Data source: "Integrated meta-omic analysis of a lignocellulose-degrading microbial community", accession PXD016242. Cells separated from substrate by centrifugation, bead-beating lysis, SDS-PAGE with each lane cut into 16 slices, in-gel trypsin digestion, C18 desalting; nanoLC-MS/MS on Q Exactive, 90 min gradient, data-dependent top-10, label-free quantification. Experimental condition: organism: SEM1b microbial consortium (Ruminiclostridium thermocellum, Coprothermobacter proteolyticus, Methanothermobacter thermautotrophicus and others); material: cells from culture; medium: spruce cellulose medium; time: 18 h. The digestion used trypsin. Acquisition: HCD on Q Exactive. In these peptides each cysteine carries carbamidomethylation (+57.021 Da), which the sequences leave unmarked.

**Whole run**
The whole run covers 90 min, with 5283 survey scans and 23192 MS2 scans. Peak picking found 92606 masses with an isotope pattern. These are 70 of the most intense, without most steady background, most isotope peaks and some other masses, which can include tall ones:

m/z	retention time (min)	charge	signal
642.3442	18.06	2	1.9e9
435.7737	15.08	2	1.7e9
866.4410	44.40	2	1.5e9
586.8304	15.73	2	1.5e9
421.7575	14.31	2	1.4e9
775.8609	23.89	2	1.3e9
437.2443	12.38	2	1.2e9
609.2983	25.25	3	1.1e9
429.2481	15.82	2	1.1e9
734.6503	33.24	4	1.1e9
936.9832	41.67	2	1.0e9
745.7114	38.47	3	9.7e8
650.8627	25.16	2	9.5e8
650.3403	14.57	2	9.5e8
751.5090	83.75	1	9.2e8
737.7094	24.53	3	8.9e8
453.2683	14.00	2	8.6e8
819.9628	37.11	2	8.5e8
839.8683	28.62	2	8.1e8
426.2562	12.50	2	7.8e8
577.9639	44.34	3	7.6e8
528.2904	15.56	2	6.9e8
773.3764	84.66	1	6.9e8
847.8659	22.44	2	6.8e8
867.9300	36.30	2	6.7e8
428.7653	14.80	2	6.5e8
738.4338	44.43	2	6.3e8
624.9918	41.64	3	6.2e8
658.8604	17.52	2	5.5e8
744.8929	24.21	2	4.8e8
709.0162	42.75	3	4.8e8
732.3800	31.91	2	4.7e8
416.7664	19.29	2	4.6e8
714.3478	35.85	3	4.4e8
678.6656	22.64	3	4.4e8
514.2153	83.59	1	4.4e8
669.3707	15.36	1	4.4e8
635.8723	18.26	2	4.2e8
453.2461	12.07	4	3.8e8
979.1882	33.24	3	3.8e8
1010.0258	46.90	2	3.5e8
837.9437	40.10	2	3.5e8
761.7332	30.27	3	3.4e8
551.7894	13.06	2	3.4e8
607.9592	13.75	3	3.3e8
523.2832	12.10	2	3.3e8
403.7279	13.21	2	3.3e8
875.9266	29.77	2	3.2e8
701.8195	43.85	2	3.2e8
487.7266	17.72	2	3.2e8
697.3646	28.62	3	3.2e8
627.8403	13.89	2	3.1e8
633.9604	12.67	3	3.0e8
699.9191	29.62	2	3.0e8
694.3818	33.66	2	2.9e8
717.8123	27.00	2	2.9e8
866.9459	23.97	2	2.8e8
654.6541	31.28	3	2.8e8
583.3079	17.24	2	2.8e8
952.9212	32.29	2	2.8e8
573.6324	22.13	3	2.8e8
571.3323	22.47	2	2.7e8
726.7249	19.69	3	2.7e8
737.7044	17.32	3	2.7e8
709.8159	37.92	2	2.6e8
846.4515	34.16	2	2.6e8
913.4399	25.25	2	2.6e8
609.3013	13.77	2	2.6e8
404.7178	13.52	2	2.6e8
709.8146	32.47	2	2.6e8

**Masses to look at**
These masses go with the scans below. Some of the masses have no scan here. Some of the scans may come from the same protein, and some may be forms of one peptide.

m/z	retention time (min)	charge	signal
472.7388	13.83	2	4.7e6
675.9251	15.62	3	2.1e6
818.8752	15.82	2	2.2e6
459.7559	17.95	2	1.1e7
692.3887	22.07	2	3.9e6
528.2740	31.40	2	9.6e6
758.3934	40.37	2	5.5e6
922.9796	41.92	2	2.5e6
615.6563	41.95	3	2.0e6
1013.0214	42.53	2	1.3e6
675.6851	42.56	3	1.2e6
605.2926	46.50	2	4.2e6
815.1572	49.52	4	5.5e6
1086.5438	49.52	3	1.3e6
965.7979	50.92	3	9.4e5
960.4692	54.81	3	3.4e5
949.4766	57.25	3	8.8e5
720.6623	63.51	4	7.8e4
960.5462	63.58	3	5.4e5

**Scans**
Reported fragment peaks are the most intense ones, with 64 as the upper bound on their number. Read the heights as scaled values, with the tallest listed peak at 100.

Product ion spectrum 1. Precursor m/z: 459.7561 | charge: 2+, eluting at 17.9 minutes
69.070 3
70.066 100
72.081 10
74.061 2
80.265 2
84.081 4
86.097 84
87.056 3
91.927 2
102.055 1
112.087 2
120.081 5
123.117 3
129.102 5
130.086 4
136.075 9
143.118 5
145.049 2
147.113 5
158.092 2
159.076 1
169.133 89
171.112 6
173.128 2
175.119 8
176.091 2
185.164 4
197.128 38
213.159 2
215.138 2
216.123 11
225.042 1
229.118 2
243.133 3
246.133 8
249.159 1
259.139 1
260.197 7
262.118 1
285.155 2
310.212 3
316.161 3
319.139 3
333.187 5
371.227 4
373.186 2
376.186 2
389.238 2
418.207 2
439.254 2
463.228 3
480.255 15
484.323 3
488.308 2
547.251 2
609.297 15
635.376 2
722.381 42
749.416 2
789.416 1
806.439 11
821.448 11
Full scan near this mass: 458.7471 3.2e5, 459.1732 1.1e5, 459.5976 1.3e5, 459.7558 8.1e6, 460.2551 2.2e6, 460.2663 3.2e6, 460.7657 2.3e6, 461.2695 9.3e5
Assignment: PVLEFGTR
Confidence: near certain, 99%
Close rivals: n/a
Source protein: Nicotinate phosphoribosyltransferase (Cthe_1177, A3DEN0, Acetivibrio thermocellus)
Peak annotations:
- immonium P, 70.066
- immonium V, 72.081
- immonium T, 74.061
- immonium L/I, 86.097
- immonium E, 102.055
- immonium R-NH3, 112.087
- immonium F, 120.081
- y1-NH3, 158.092
- int GT, 159.076
- a2, 169.133
- y1, 175.119
- int VL-CO, 185.164
- b2, 197.128
- int VL, 213.159
- int LE-CO, 215.138
- int LE, 243.133
- y2-NH3, 259.139
- b3, 310.212
- y3-NH3, 316.161
- y3, 333.187
- b4, 439.254
- y4-NH3, 463.228
- y4, 480.255
- y5, 609.297
- y6, 722.381
- y7, 821.448

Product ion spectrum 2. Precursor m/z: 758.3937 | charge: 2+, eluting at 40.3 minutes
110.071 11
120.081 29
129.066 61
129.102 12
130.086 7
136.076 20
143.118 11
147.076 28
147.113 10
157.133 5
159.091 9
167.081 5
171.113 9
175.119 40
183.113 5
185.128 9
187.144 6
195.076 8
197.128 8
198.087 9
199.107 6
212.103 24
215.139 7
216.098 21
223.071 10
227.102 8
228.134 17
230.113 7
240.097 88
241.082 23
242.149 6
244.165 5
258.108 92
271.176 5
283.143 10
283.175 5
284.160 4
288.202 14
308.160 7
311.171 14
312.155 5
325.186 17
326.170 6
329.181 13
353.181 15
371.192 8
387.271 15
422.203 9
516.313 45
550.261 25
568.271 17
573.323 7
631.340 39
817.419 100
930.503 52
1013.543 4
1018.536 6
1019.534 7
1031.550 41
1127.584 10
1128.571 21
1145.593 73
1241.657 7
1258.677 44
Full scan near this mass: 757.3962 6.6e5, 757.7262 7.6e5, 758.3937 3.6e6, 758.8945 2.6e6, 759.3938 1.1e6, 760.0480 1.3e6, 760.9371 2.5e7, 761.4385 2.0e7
Assignment: EQINTLWDEVLR
Confidence: near certain, 99%
Close rivals: n/a
Source protein: Nicotinate phosphoribosyltransferase (Cthe_1177, A3DEN0, Acetivibrio thermocellus)
Peak annotations:
- immonium W, 159.091
- y1, 175.119
- int TL-CO, 187.144
- int TL-H2O, 197.128
- int NT-H2O, 198.087
- int TL, 215.139
- int NT, 216.098
- int IN, 228.134
- a2, 230.113
- b2-H2O, 240.097
- b2-NH3, 241.082
- int QI, 242.149
- b2, 258.108
- y2-NH3, 271.176
- y2, 288.202
- int INT-H2O, 311.171
- int INT, 329.181
- b3-H2O, 353.181
- b3, 371.192
- y3, 387.271
- y4, 516.313
- b5-H2O, 568.271
- y5, 631.340
- y6, 817.419
- y7, 930.503
- y8-H2O, 1013.543
- y8, 1031.550
- y9-H2O, 1127.584
- y9-NH3, 1128.571
- y9, 1145.593
- y10-NH3, 1241.657
- y10, 1258.677

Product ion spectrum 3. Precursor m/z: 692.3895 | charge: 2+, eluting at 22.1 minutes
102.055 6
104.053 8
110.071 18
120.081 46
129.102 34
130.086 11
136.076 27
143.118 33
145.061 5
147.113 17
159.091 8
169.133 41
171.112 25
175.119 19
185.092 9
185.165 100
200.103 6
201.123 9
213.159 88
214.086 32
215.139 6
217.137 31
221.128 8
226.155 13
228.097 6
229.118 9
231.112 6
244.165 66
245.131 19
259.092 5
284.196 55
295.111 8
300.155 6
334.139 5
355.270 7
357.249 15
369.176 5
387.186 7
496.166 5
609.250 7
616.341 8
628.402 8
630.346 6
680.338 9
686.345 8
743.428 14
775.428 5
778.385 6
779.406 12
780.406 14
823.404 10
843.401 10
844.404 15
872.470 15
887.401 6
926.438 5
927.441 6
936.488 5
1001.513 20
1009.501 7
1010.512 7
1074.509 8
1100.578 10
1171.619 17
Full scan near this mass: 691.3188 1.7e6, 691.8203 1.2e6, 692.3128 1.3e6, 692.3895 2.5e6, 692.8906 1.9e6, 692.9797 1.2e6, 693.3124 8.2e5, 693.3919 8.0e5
Assignment: LVAVEEN(+0.98)GTIIPK
Confidence: near certain, 99%
Close rivals: n/a
Source protein: Nicotinate phosphoribosyltransferase (Cthe_1177, A3DEN0, Acetivibrio thermocellus)
Peak annotations:
- immonium E, 102.055
- y1-H2O, 129.102
- y1-NH3, 130.086
- int VA-CO, 143.118
- y1, 147.113
- int VA, 171.112
- a2, 185.165
- int VE-CO, 201.123
- b2, 213.159
- int TI, 215.139
- y2-H2O, 226.155
- int VE, 229.118
- y2, 244.165
- int EE, 259.092
- b3, 284.196
- int AVE, 300.155
- y3, 357.249
- int N(+0.98)GTI, 387.186
- y6, 628.402
- y7, 743.428
- y8, 872.470
- y9, 1001.513
- y10, 1100.578
- y11, 1171.619

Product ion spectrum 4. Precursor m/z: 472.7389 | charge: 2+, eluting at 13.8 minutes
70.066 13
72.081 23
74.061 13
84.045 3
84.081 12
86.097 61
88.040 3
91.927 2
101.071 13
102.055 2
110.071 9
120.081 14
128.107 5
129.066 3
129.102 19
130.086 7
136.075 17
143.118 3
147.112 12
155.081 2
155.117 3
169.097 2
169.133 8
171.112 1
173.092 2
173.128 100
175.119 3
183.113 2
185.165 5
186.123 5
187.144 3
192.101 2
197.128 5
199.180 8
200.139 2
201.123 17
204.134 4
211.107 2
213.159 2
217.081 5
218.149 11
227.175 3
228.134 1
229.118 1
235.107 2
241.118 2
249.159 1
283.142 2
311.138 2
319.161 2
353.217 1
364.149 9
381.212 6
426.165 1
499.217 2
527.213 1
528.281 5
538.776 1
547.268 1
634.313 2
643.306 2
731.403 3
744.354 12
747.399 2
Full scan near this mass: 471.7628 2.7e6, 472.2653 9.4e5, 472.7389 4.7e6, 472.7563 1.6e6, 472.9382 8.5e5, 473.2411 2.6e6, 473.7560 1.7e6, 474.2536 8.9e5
Assignment: TVTDFYAK
Confidence: near certain, 99%
Close rivals: n/a
Source protein: Nicotinate phosphoribosyltransferase (Cthe_1177, A3DEN0, Acetivibrio thermocellus)
Peak annotations:
- immonium V, 72.081
- a1, 74.061
- immonium K-NH3, 84.081
- immonium D, 88.040
- immonium F, 120.081
- y1-H2O, 129.102
- y1-NH3, 130.086
- immonium Y, 136.075
- y1, 147.112
- a2, 173.128
- b2-H2O, 183.113
- y2-H2O, 200.139
- b2, 201.123
- int TD, 217.081
- y2, 218.149
- int YA, 235.107
- int FY-CO, 283.142
- int FY, 311.138
- int TDF, 364.149
- y3, 381.212
- int DFY, 426.165
- int TDFY, 527.213
- y4, 528.281
- y5, 643.306
- y6, 744.354

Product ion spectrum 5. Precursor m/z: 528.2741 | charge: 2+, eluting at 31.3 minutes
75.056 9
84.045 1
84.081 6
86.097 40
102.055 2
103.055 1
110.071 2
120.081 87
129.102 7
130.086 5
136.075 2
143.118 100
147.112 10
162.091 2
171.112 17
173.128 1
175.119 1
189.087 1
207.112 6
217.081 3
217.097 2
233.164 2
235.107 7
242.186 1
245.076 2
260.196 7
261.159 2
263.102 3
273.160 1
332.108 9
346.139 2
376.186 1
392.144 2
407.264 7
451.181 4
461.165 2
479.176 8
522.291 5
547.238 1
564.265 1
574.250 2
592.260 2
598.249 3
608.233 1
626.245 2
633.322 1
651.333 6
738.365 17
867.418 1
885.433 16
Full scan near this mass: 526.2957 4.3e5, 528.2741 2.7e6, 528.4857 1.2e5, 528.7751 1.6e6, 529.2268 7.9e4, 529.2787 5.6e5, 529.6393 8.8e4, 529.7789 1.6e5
Assignment: GIFSEDFLK
Confidence: near certain, 99%
Close rivals: n/a
Source protein: Nicotinate phosphoribosyltransferase (Cthe_1177, A3DEN0, Acetivibrio thermocellus)
Peak annotations:
- immonium E-H2O, 84.045
- immonium K-NH3, 84.081
- immonium L/I, 86.097
- immonium E, 102.055
- immonium F, 120.081
- y1-H2O, 129.102
- y1-NH3, 130.086
- a2, 143.118
- y1, 147.112
- b2, 171.112
- int SE-CO, 189.087
- int FS-CO, 207.112
- int SE, 217.081
- int FS-H2O, 217.097
- int IF-CO, 233.164
- int FS, 235.107
- y2-H2O, 242.186
- int ED, 245.076
- y2, 260.196
- int IF, 261.159
- int DF, 263.102
- int SED, 332.108
- int DFL, 376.186
- int EDF, 392.144
- y3, 407.264
- int FSED, 479.176
- y4, 522.291
- y5-H2O, 633.322
- y5, 651.333
- y6, 738.365
- y7-H2O, 867.418
- y7, 885.433

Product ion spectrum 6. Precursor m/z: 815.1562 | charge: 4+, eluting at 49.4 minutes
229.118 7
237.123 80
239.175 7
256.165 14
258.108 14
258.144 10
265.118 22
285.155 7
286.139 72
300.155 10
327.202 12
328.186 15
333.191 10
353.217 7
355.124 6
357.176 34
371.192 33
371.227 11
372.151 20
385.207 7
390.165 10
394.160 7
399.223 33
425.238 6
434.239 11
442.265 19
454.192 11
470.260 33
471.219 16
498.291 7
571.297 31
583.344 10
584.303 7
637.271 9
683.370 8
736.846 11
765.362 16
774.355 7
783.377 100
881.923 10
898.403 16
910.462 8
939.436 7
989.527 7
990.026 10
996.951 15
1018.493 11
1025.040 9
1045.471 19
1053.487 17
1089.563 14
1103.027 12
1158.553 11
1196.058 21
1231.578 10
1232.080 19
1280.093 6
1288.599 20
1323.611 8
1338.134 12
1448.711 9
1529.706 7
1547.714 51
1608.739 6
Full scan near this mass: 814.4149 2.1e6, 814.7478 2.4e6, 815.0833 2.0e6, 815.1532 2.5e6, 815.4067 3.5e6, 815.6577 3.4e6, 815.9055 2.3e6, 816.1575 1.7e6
Assignment: AIADVIVNAGEVIDDSKPYEIFDPDHTWK
Confidence: near certain, 99%
Close rivals: n/a
Source protein: Nicotinate phosphoribosyltransferase (Cthe_1177, A3DEN0, Acetivibrio thermocellus)
Peak annotations:
- int EV, 229.118
- b3, 256.165
- int AGE, 258.108
- int VNA, 285.155
- int ADV, 286.139
- int IAD, 300.155
- int IVN, 327.202
- int DVI, 328.186
- y2, 333.191
- int AGEV, 357.176
- b4, 371.192
- int NAGE, 372.151
- int PYE, 390.165
- int IADV, 399.223
- y3, 434.239
- a5, 442.265
- b5, 470.260
- y4, 571.297
- b6, 583.344
- int PDHTW, 637.271
- y6-H2O, 765.362
- y12^2+, 774.355
- y6, 783.377
- y14^2+, 881.923
- y7, 898.403
- y15^2+, 939.436
- y16^2+, 996.951
- y8, 1045.471
- y17^2+, 1053.487
- y18^2+, 1103.027
- y9, 1158.553
- y20^2+, 1196.058
- y21^2+, 1231.578
- y21^2+ isotope, 1232.080
- y22-NH3^2+, 1280.093
- y22^2+, 1288.599
- y23^2+, 1338.134
- y12-H2O, 1529.706
- y12, 1547.714

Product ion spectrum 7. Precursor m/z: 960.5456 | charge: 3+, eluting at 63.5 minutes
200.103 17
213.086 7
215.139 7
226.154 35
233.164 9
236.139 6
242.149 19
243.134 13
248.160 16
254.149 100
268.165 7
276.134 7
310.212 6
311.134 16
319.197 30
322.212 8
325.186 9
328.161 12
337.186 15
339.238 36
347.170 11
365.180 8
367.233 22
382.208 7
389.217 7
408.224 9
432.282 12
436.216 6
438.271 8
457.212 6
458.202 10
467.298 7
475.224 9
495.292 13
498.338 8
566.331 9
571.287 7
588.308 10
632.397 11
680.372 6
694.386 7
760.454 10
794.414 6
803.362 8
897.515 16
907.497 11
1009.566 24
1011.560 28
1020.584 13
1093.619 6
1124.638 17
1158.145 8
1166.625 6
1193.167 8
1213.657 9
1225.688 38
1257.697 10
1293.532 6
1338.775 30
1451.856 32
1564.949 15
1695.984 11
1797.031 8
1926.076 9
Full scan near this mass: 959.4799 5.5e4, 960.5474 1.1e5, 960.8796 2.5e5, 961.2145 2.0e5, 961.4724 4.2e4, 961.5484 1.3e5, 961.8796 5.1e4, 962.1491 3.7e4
Assignment: GPVIQAQFIETMILLTINHQSLIATK
Confidence: very likely, 90%
Close rivals: n/a
Source protein: Nicotinate phosphoribosyltransferase (Cthe_1177, A3DEN0, Acetivibrio thermocellus)
Peak annotations:
- int QA, 200.103
- int LT, 215.139
- a3, 226.154
- b3-H2O, 236.139
- int IQ, 242.149
- int IE, 243.134
- y2, 248.160
- b3, 254.149
- int QF, 276.134
- int PVI, 310.212
- y3, 319.197
- int QAQ, 328.161
- a4, 339.238
- int AQF, 347.170
- b4, 367.233
- int QFI, 389.217
- y4, 432.282
- int PVIQ, 438.271
- a5, 467.298
- int IETM, 475.224
- b5, 495.292
- b6, 566.331
- y6, 632.397
- b7, 694.386
- y7, 760.454
- y8, 897.515
- y9, 1011.560
- y19^2+, 1093.619
- y10, 1124.638
- b11-H2O, 1166.625
- y21^2+, 1193.167
- y11, 1225.688
- y12, 1338.775
- y13, 1451.856
- y14, 1564.949
- y15, 1695.984
- y16, 1797.031
- y17, 1926.076

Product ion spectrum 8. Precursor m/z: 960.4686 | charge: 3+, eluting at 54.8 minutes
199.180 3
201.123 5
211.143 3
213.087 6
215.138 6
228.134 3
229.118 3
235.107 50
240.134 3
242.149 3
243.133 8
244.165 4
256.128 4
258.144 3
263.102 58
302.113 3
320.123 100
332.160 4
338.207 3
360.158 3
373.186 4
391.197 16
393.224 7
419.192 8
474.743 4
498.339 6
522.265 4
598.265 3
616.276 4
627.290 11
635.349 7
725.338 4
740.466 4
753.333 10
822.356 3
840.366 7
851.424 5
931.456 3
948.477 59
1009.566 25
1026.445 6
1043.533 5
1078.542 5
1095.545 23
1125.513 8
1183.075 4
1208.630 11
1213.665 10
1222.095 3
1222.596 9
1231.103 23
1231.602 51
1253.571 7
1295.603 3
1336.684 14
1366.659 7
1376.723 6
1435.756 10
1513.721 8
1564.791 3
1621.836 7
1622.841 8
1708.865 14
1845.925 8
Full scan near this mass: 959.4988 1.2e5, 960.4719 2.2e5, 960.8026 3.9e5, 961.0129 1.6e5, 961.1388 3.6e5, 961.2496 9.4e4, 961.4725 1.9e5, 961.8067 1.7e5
Assignment: DFGVPASGTMAHSWVQLFPSELEAFR
Confidence: near certain, 99%
Close rivals: n/a
Source protein: Nicotinate phosphoribosyltransferase (Cthe_1177, A3DEN0, Acetivibrio thermocellus)
Peak annotations:
- int EL-CO, 215.138
- int VQ, 228.134
- a2, 235.107
- int QL, 242.149
- int EL, 243.133
- int PAS, 256.128
- b2, 263.102
- b3-H2O, 302.113
- b3, 320.123
- int FPS, 332.160
- int SWV, 373.186
- a4, 391.197
- y3, 393.224
- b4, 419.192
- y8^2+, 474.743
- y4, 522.265
- y5, 635.349
- y7, 851.424
- y8-NH3, 931.456
- y8, 948.477
- y9, 1095.545
- y10, 1208.630
- y22-H2O^2+, 1222.095
- y22-NH3^2+, 1222.596
- y22^2+, 1231.103
- y22^2+ isotope, 1231.602
- y11, 1336.684
- y12, 1435.756
- y13, 1621.836
- y13 isotope, 1622.841
- y14, 1708.865
- y15, 1845.925

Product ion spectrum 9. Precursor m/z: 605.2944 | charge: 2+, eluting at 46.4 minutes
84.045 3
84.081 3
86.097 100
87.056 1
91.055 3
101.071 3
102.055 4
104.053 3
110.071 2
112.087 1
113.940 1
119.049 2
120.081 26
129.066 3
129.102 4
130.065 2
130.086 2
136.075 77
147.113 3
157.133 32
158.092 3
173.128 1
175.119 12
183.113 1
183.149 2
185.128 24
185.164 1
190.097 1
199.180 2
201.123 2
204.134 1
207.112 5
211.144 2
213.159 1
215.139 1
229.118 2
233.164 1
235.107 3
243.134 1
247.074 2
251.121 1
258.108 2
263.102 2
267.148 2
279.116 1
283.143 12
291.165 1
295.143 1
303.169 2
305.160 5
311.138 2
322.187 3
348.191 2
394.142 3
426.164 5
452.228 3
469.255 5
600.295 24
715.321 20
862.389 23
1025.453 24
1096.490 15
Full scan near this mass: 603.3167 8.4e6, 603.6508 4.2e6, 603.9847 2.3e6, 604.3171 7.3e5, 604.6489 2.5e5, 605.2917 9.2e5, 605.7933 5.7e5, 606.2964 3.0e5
Assignment: IAYFDMFFR
Confidence: near certain, 99%
Close rivals: n/a
Source protein: Nicotinate phosphoribosyltransferase (Cthe_1177, A3DEN0, Acetivibrio thermocellus)
Peak annotations:
- immonium L/I, 86.097
- immonium M, 104.053
- immonium R-NH3, 112.087
- immonium F, 120.081
- immonium Y, 136.075
- a2, 157.133
- y1-NH3, 158.092
- y1, 175.119
- b2, 185.128
- int AY-CO, 207.112
- int AY, 235.107
- int DM, 247.074
- int MF-CO, 251.121
- int FD, 263.102
- int FF-CO, 267.148
- int MF, 279.116
- int YF-CO, 283.143
- int FF, 295.143
- y2-NH3, 305.160
- int YF, 311.138
- y2, 322.187
- b3, 348.191
- int FDM, 394.142
- int YFD, 426.164
- y3-NH3, 452.228
- y3, 469.255
- y4, 600.295
- y5, 715.321
- y6, 862.389
- y7, 1025.453
- y8, 1096.490

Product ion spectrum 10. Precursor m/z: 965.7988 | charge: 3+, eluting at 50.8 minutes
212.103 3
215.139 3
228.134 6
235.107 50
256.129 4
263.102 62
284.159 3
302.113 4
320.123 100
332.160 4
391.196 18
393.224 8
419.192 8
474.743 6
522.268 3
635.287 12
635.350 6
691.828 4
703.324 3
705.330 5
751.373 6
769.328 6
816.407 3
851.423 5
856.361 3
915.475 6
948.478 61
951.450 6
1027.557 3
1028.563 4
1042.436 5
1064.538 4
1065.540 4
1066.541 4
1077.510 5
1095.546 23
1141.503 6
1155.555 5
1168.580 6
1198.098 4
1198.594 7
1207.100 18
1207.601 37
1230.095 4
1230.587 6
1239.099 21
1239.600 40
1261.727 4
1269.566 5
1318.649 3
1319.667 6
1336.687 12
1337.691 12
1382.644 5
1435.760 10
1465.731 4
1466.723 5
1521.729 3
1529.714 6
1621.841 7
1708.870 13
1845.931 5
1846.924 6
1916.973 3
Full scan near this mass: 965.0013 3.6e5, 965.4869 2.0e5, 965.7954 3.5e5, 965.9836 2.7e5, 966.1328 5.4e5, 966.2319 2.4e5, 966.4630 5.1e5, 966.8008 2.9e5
Against scan 8, this peptide measures about 15.99 Da heavier. The peaks in common include scan 8's y8, y8^2+, y9, y11, y12, y13, y14 and y15. Moved by the same mass, divided by the ion's charge: scan 8's y22^2+ to 1239.099.
Assignment: DFGVPASGTM(+15.99)AHSWVQLFPSELEAFR
Confidence: near certain, 99%
Close rivals: n/a
Source protein: Nicotinate phosphoribosyltransferase (Cthe_1177, A3DEN0, Acetivibrio thermocellus)
Peak annotations:
- int VQ, 228.134
- a2, 235.107
- int PAS, 256.129
- b2, 263.102
- b3-H2O, 302.113
- b3, 320.123
- int FPS, 332.160
- a4, 391.196
- y3, 393.224
- b4, 419.192
- y8^2+, 474.743
- y4, 522.268
- y5, 635.350
- y7, 851.423
- y8, 948.478
- y9, 1095.546
- y22-CH4SO^2+, 1207.100
- y22-CH4SO^2+ isotope, 1207.601
- y22-H2O^2+, 1230.095
- y22-NH3^2+, 1230.587
- y22^2+, 1239.099
- y22^2+ isotope, 1239.600
- y11-NH3, 1319.667
- y11, 1336.687
- y11 isotope, 1337.691
- y12, 1435.760
- y13, 1621.841
- y14, 1708.870
- y15, 1845.931
- y15 isotope, 1846.924
- y16, 1916.973

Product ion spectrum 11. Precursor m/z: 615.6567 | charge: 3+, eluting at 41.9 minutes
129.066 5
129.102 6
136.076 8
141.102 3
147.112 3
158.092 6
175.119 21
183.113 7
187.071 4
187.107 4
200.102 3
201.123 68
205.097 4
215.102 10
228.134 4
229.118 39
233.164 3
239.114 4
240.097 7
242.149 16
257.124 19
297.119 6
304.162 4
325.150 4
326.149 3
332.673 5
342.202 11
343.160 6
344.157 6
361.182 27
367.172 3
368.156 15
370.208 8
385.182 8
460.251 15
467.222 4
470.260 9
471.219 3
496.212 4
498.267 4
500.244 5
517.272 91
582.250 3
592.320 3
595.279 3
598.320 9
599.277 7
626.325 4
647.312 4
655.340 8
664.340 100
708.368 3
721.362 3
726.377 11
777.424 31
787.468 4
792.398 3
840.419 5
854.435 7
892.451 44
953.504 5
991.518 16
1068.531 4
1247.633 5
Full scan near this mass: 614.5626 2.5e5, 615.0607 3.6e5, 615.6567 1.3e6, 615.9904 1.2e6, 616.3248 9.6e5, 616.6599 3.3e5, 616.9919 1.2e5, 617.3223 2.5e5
Assignment: DILQQGAQVDIFGVGER
Confidence: near certain, 99%
Close rivals: n/a
Source protein: Nicotinate phosphoribosyltransferase (Cthe_1177, A3DEN0, Acetivibrio thermocellus)
Peak annotations:
- int GA, 129.066
- y1-NH3, 158.092
- y1, 175.119
- int GE, 187.071
- int VD-CO, 187.107
- int AQ, 200.102
- a2, 201.123
- int FG, 205.097
- int VD, 215.102
- int QV, 228.134
- b2, 229.118
- int LQ, 242.149
- int QQ, 257.124
- y2, 304.162
- y6^2+, 332.673
- b3, 342.202
- int QVD, 343.160
- y3-NH3, 344.157
- y3, 361.182
- int LQQ, 370.208
- int QQGA, 385.182
- y4, 460.251
- b4, 470.260
- y5-NH3, 500.244
- y5, 517.272
- b5, 598.320
- y6-NH3, 647.312
- b6, 655.340
- y6, 664.340
- b7-H2O, 708.368
- b7, 726.377
- y7, 777.424
- b8, 854.435
- y8, 892.451
- b9, 953.504
- y9, 991.518
- b10, 1068.531
- y12, 1247.633

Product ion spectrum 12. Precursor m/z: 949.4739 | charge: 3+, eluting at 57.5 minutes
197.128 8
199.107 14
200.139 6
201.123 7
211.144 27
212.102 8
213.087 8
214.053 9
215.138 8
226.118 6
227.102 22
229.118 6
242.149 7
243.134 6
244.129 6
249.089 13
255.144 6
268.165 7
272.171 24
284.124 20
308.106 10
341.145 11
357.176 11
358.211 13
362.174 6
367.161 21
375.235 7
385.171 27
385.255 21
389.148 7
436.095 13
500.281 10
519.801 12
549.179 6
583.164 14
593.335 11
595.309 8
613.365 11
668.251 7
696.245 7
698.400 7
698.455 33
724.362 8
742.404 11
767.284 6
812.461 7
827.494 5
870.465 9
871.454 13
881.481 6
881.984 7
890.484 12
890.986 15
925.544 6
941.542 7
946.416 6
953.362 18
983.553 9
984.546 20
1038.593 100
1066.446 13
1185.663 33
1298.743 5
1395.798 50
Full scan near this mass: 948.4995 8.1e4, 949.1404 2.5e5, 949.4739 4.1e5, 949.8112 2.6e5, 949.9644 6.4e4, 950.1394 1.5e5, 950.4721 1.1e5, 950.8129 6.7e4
Assignment: FCCDIWAIPEGTPIFPNEPIITVR via the M+1 peak
Confidence: near certain, 99%
Close rivals: n/a
Source protein: Nicotinate phosphoribosyltransferase (Cthe_1177, A3DEN0, Acetivibrio thermocellus)
Peak annotations:
- int IT-H2O, 197.128
- int TP, 199.107
- int TV, 201.123
- int IP, 211.144
- int PN, 212.102
- int IT, 215.138
- int PE, 227.102
- int DI, 229.118
- int PEG, 284.124
- b2, 308.106
- int PNE, 341.145
- y3-NH3, 358.211
- y3, 375.235
- int PEGT, 385.171
- int CDI, 389.148
- int CCD, 436.095
- y9^2+, 519.801
- int CCDI, 549.179
- b4, 583.164
- y10^2+, 593.335
- int PEGTPI, 595.309
- a5, 668.251
- b5, 696.245
- y12^2+, 698.400
- y6, 698.455
- y7, 827.494
- y16-H2O^2+, 881.481
- y16-H2O^2+ isotope, 881.984
- y16^2+, 890.484
- y16^2+ isotope, 890.986
- y8, 941.542
- b7, 953.362
- y9, 1038.593
- b8, 1066.446
- y10, 1185.663
- y11, 1298.743
- y12, 1395.798

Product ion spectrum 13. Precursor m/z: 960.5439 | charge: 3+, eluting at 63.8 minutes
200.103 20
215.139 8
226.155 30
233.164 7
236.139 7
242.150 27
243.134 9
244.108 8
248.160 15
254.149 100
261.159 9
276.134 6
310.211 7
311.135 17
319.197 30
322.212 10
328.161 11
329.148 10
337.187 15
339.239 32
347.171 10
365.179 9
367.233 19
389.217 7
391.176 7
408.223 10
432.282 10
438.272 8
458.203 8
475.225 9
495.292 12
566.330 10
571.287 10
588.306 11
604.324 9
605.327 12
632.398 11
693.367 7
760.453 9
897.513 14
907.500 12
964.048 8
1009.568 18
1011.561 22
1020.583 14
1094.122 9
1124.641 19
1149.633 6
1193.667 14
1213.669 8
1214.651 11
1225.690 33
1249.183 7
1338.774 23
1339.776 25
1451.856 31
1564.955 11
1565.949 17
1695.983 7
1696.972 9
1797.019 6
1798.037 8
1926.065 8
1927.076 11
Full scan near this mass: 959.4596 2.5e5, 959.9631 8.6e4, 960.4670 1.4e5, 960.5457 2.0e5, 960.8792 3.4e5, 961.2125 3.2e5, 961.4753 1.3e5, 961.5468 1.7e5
Same precursor as scan 7 and at about the same time. Shared peaks include scan 7's y9, y10, y11, y12, y13, y15, y16 and y17.
Assignment: GPVIQAQFIETMILLTINHQSLIATK
Confidence: near certain, 99%
Close rivals: n/a
Source protein: Nicotinate phosphoribosyltransferase (Cthe_1177, A3DEN0, Acetivibrio thermocellus)
Peak annotations:
- int QA, 200.103
- int LT, 215.139
- a3, 226.155
- int FI-CO, 233.164
- b3-H2O, 236.139
- int IQ, 242.150
- int IE, 243.134
- y2, 248.160
- b3, 254.149
- int FI, 261.159
- int QF, 276.134
- int PVI, 310.211
- y3, 319.197
- int QAQ, 328.161
- a4, 339.239
- int AQF, 347.171
- b4, 367.233
- int QFI, 389.217
- y4, 432.282
- int PVIQ, 438.272
- int IETM, 475.225
- b5, 495.292
- b6, 566.330
- y6, 632.398
- y7, 760.453
- y8, 897.513
- y9, 1011.561
- y10, 1124.641
- y11, 1225.690
- y12, 1338.774
- y12 isotope, 1339.776
- y13, 1451.856
- y15, 1695.983
- y16, 1797.019
- y16 isotope, 1798.037
- y17, 1926.065
- y17 isotope, 1927.076

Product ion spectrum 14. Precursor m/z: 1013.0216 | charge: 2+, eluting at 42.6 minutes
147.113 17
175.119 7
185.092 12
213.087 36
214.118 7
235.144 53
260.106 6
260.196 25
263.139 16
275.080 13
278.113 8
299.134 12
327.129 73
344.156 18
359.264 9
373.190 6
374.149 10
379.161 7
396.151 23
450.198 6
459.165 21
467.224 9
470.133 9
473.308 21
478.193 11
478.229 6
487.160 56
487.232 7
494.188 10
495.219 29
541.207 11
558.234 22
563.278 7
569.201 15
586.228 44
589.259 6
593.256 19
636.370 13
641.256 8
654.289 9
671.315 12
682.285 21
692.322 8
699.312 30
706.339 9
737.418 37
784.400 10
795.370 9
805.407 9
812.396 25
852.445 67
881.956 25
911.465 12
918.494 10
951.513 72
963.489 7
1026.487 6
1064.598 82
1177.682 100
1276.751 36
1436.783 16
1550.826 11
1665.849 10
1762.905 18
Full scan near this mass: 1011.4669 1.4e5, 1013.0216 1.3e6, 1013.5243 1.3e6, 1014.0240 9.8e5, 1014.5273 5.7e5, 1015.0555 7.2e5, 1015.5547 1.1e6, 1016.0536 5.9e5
Assignment: VYPDNCVLLVDTYNVLK
Confidence: near certain, 99%
Close rivals: n/a
Source protein: Nicotinate phosphoribosyltransferase (Cthe_1177, A3DEN0, Acetivibrio thermocellus)
Peak annotations:
- y1, 147.113
- int PD-CO, 185.092
- int PD, 213.087
- int NV, 214.118
- a2, 235.144
- int CV, 260.106
- y2, 260.196
- b2, 263.139
- int NC, 275.080
- int YN, 278.113
- int PDN, 327.129
- y3, 359.264
- int CVL, 373.190
- int NCV, 374.149
- int TYN, 379.161
- y4, 473.308
- int TYNV, 478.229
- int PDNC, 487.160
- int NCVL, 487.232
- int DTYN, 494.188
- int PDNCV, 586.228
- b5, 589.259
- y5, 636.370
- int PDNCVL, 699.312
- y6, 737.418
- y7, 852.445
- y15^2+, 881.956
- y8, 951.513
- y16^2+, 963.489
- y9, 1064.598
- y10, 1177.682
- y11, 1276.751
- y12, 1436.783
- y13, 1550.826
- y14, 1665.849
- y15, 1762.905

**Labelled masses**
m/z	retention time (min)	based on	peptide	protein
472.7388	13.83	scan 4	TVTDFYAK	Nicotinate phosphoribosyltransferase (A3DEN0)
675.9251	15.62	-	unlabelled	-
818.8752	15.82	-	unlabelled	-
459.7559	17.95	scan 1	PVLEFGTR	Nicotinate phosphoribosyltransferase (A3DEN0)
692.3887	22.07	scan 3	LVAVEEN(+0.98)GTIIPK	Nicotinate phosphoribosyltransferase (A3DEN0)
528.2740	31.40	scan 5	GIFSEDFLK	Nicotinate phosphoribosyltransferase (A3DEN0)
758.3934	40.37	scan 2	EQINTLWDEVLR	Nicotinate phosphoribosyltransferase (A3DEN0)
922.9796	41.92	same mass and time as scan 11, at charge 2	DILQQGAQVDIFGVGER	Nicotinate phosphoribosyltransferase (A3DEN0)
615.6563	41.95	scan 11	DILQQGAQVDIFGVGER	Nicotinate phosphoribosyltransferase (A3DEN0)
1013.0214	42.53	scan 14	VYPDNCVLLVDTYNVLK	Nicotinate phosphoribosyltransferase (A3DEN0)
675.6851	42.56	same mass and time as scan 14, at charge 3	VYPDNCVLLVDTYNVLK	Nicotinate phosphoribosyltransferase (A3DEN0)
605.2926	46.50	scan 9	IAYFDMFFR	Nicotinate phosphoribosyltransferase (A3DEN0)
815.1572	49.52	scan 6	AIADVIVNAGEVIDDSKPYEIFDPDHTWK	Nicotinate phosphoribosyltransferase (A3DEN0)
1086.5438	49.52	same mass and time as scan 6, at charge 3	AIADVIVNAGEVIDDSKPYEIFDPDHTWK	Nicotinate phosphoribosyltransferase (A3DEN0)
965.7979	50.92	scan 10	DFGVPASGTM(+15.99)AHSWVQLFPSELEAFR	Nicotinate phosphoribosyltransferase (A3DEN0)
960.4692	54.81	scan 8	DFGVPASGTMAHSWVQLFPSELEAFR	Nicotinate phosphoribosyltransferase (A3DEN0)
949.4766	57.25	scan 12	FCCDIWAIPEGTPIFPNEPIITVR via the M+1 peak	Nicotinate phosphoribosyltransferase (A3DEN0)
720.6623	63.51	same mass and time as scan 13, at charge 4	GPVIQAQFIETMILLTINHQSLIATK	Nicotinate phosphoribosyltransferase (A3DEN0)
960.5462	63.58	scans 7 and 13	GPVIQAQFIETMILLTINHQSLIATK	Nicotinate phosphoribosyltransferase (A3DEN0)

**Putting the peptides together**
- Scans 1, 2, 3, 4, 5, 6, 7, 8, 9, 10, 11, 12, 13 and 14: 12 peptides of Nicotinate phosphoribosyltransferase (Cthe_1177, A3DEN0, Acetivibrio thermocellus). These scans cover residues 36-44, 82-90, 97-146, 158-165, 196-221, 226-242, 307-323, 339-351, 380-408, 411-418 and 446-457 of its 486 residues.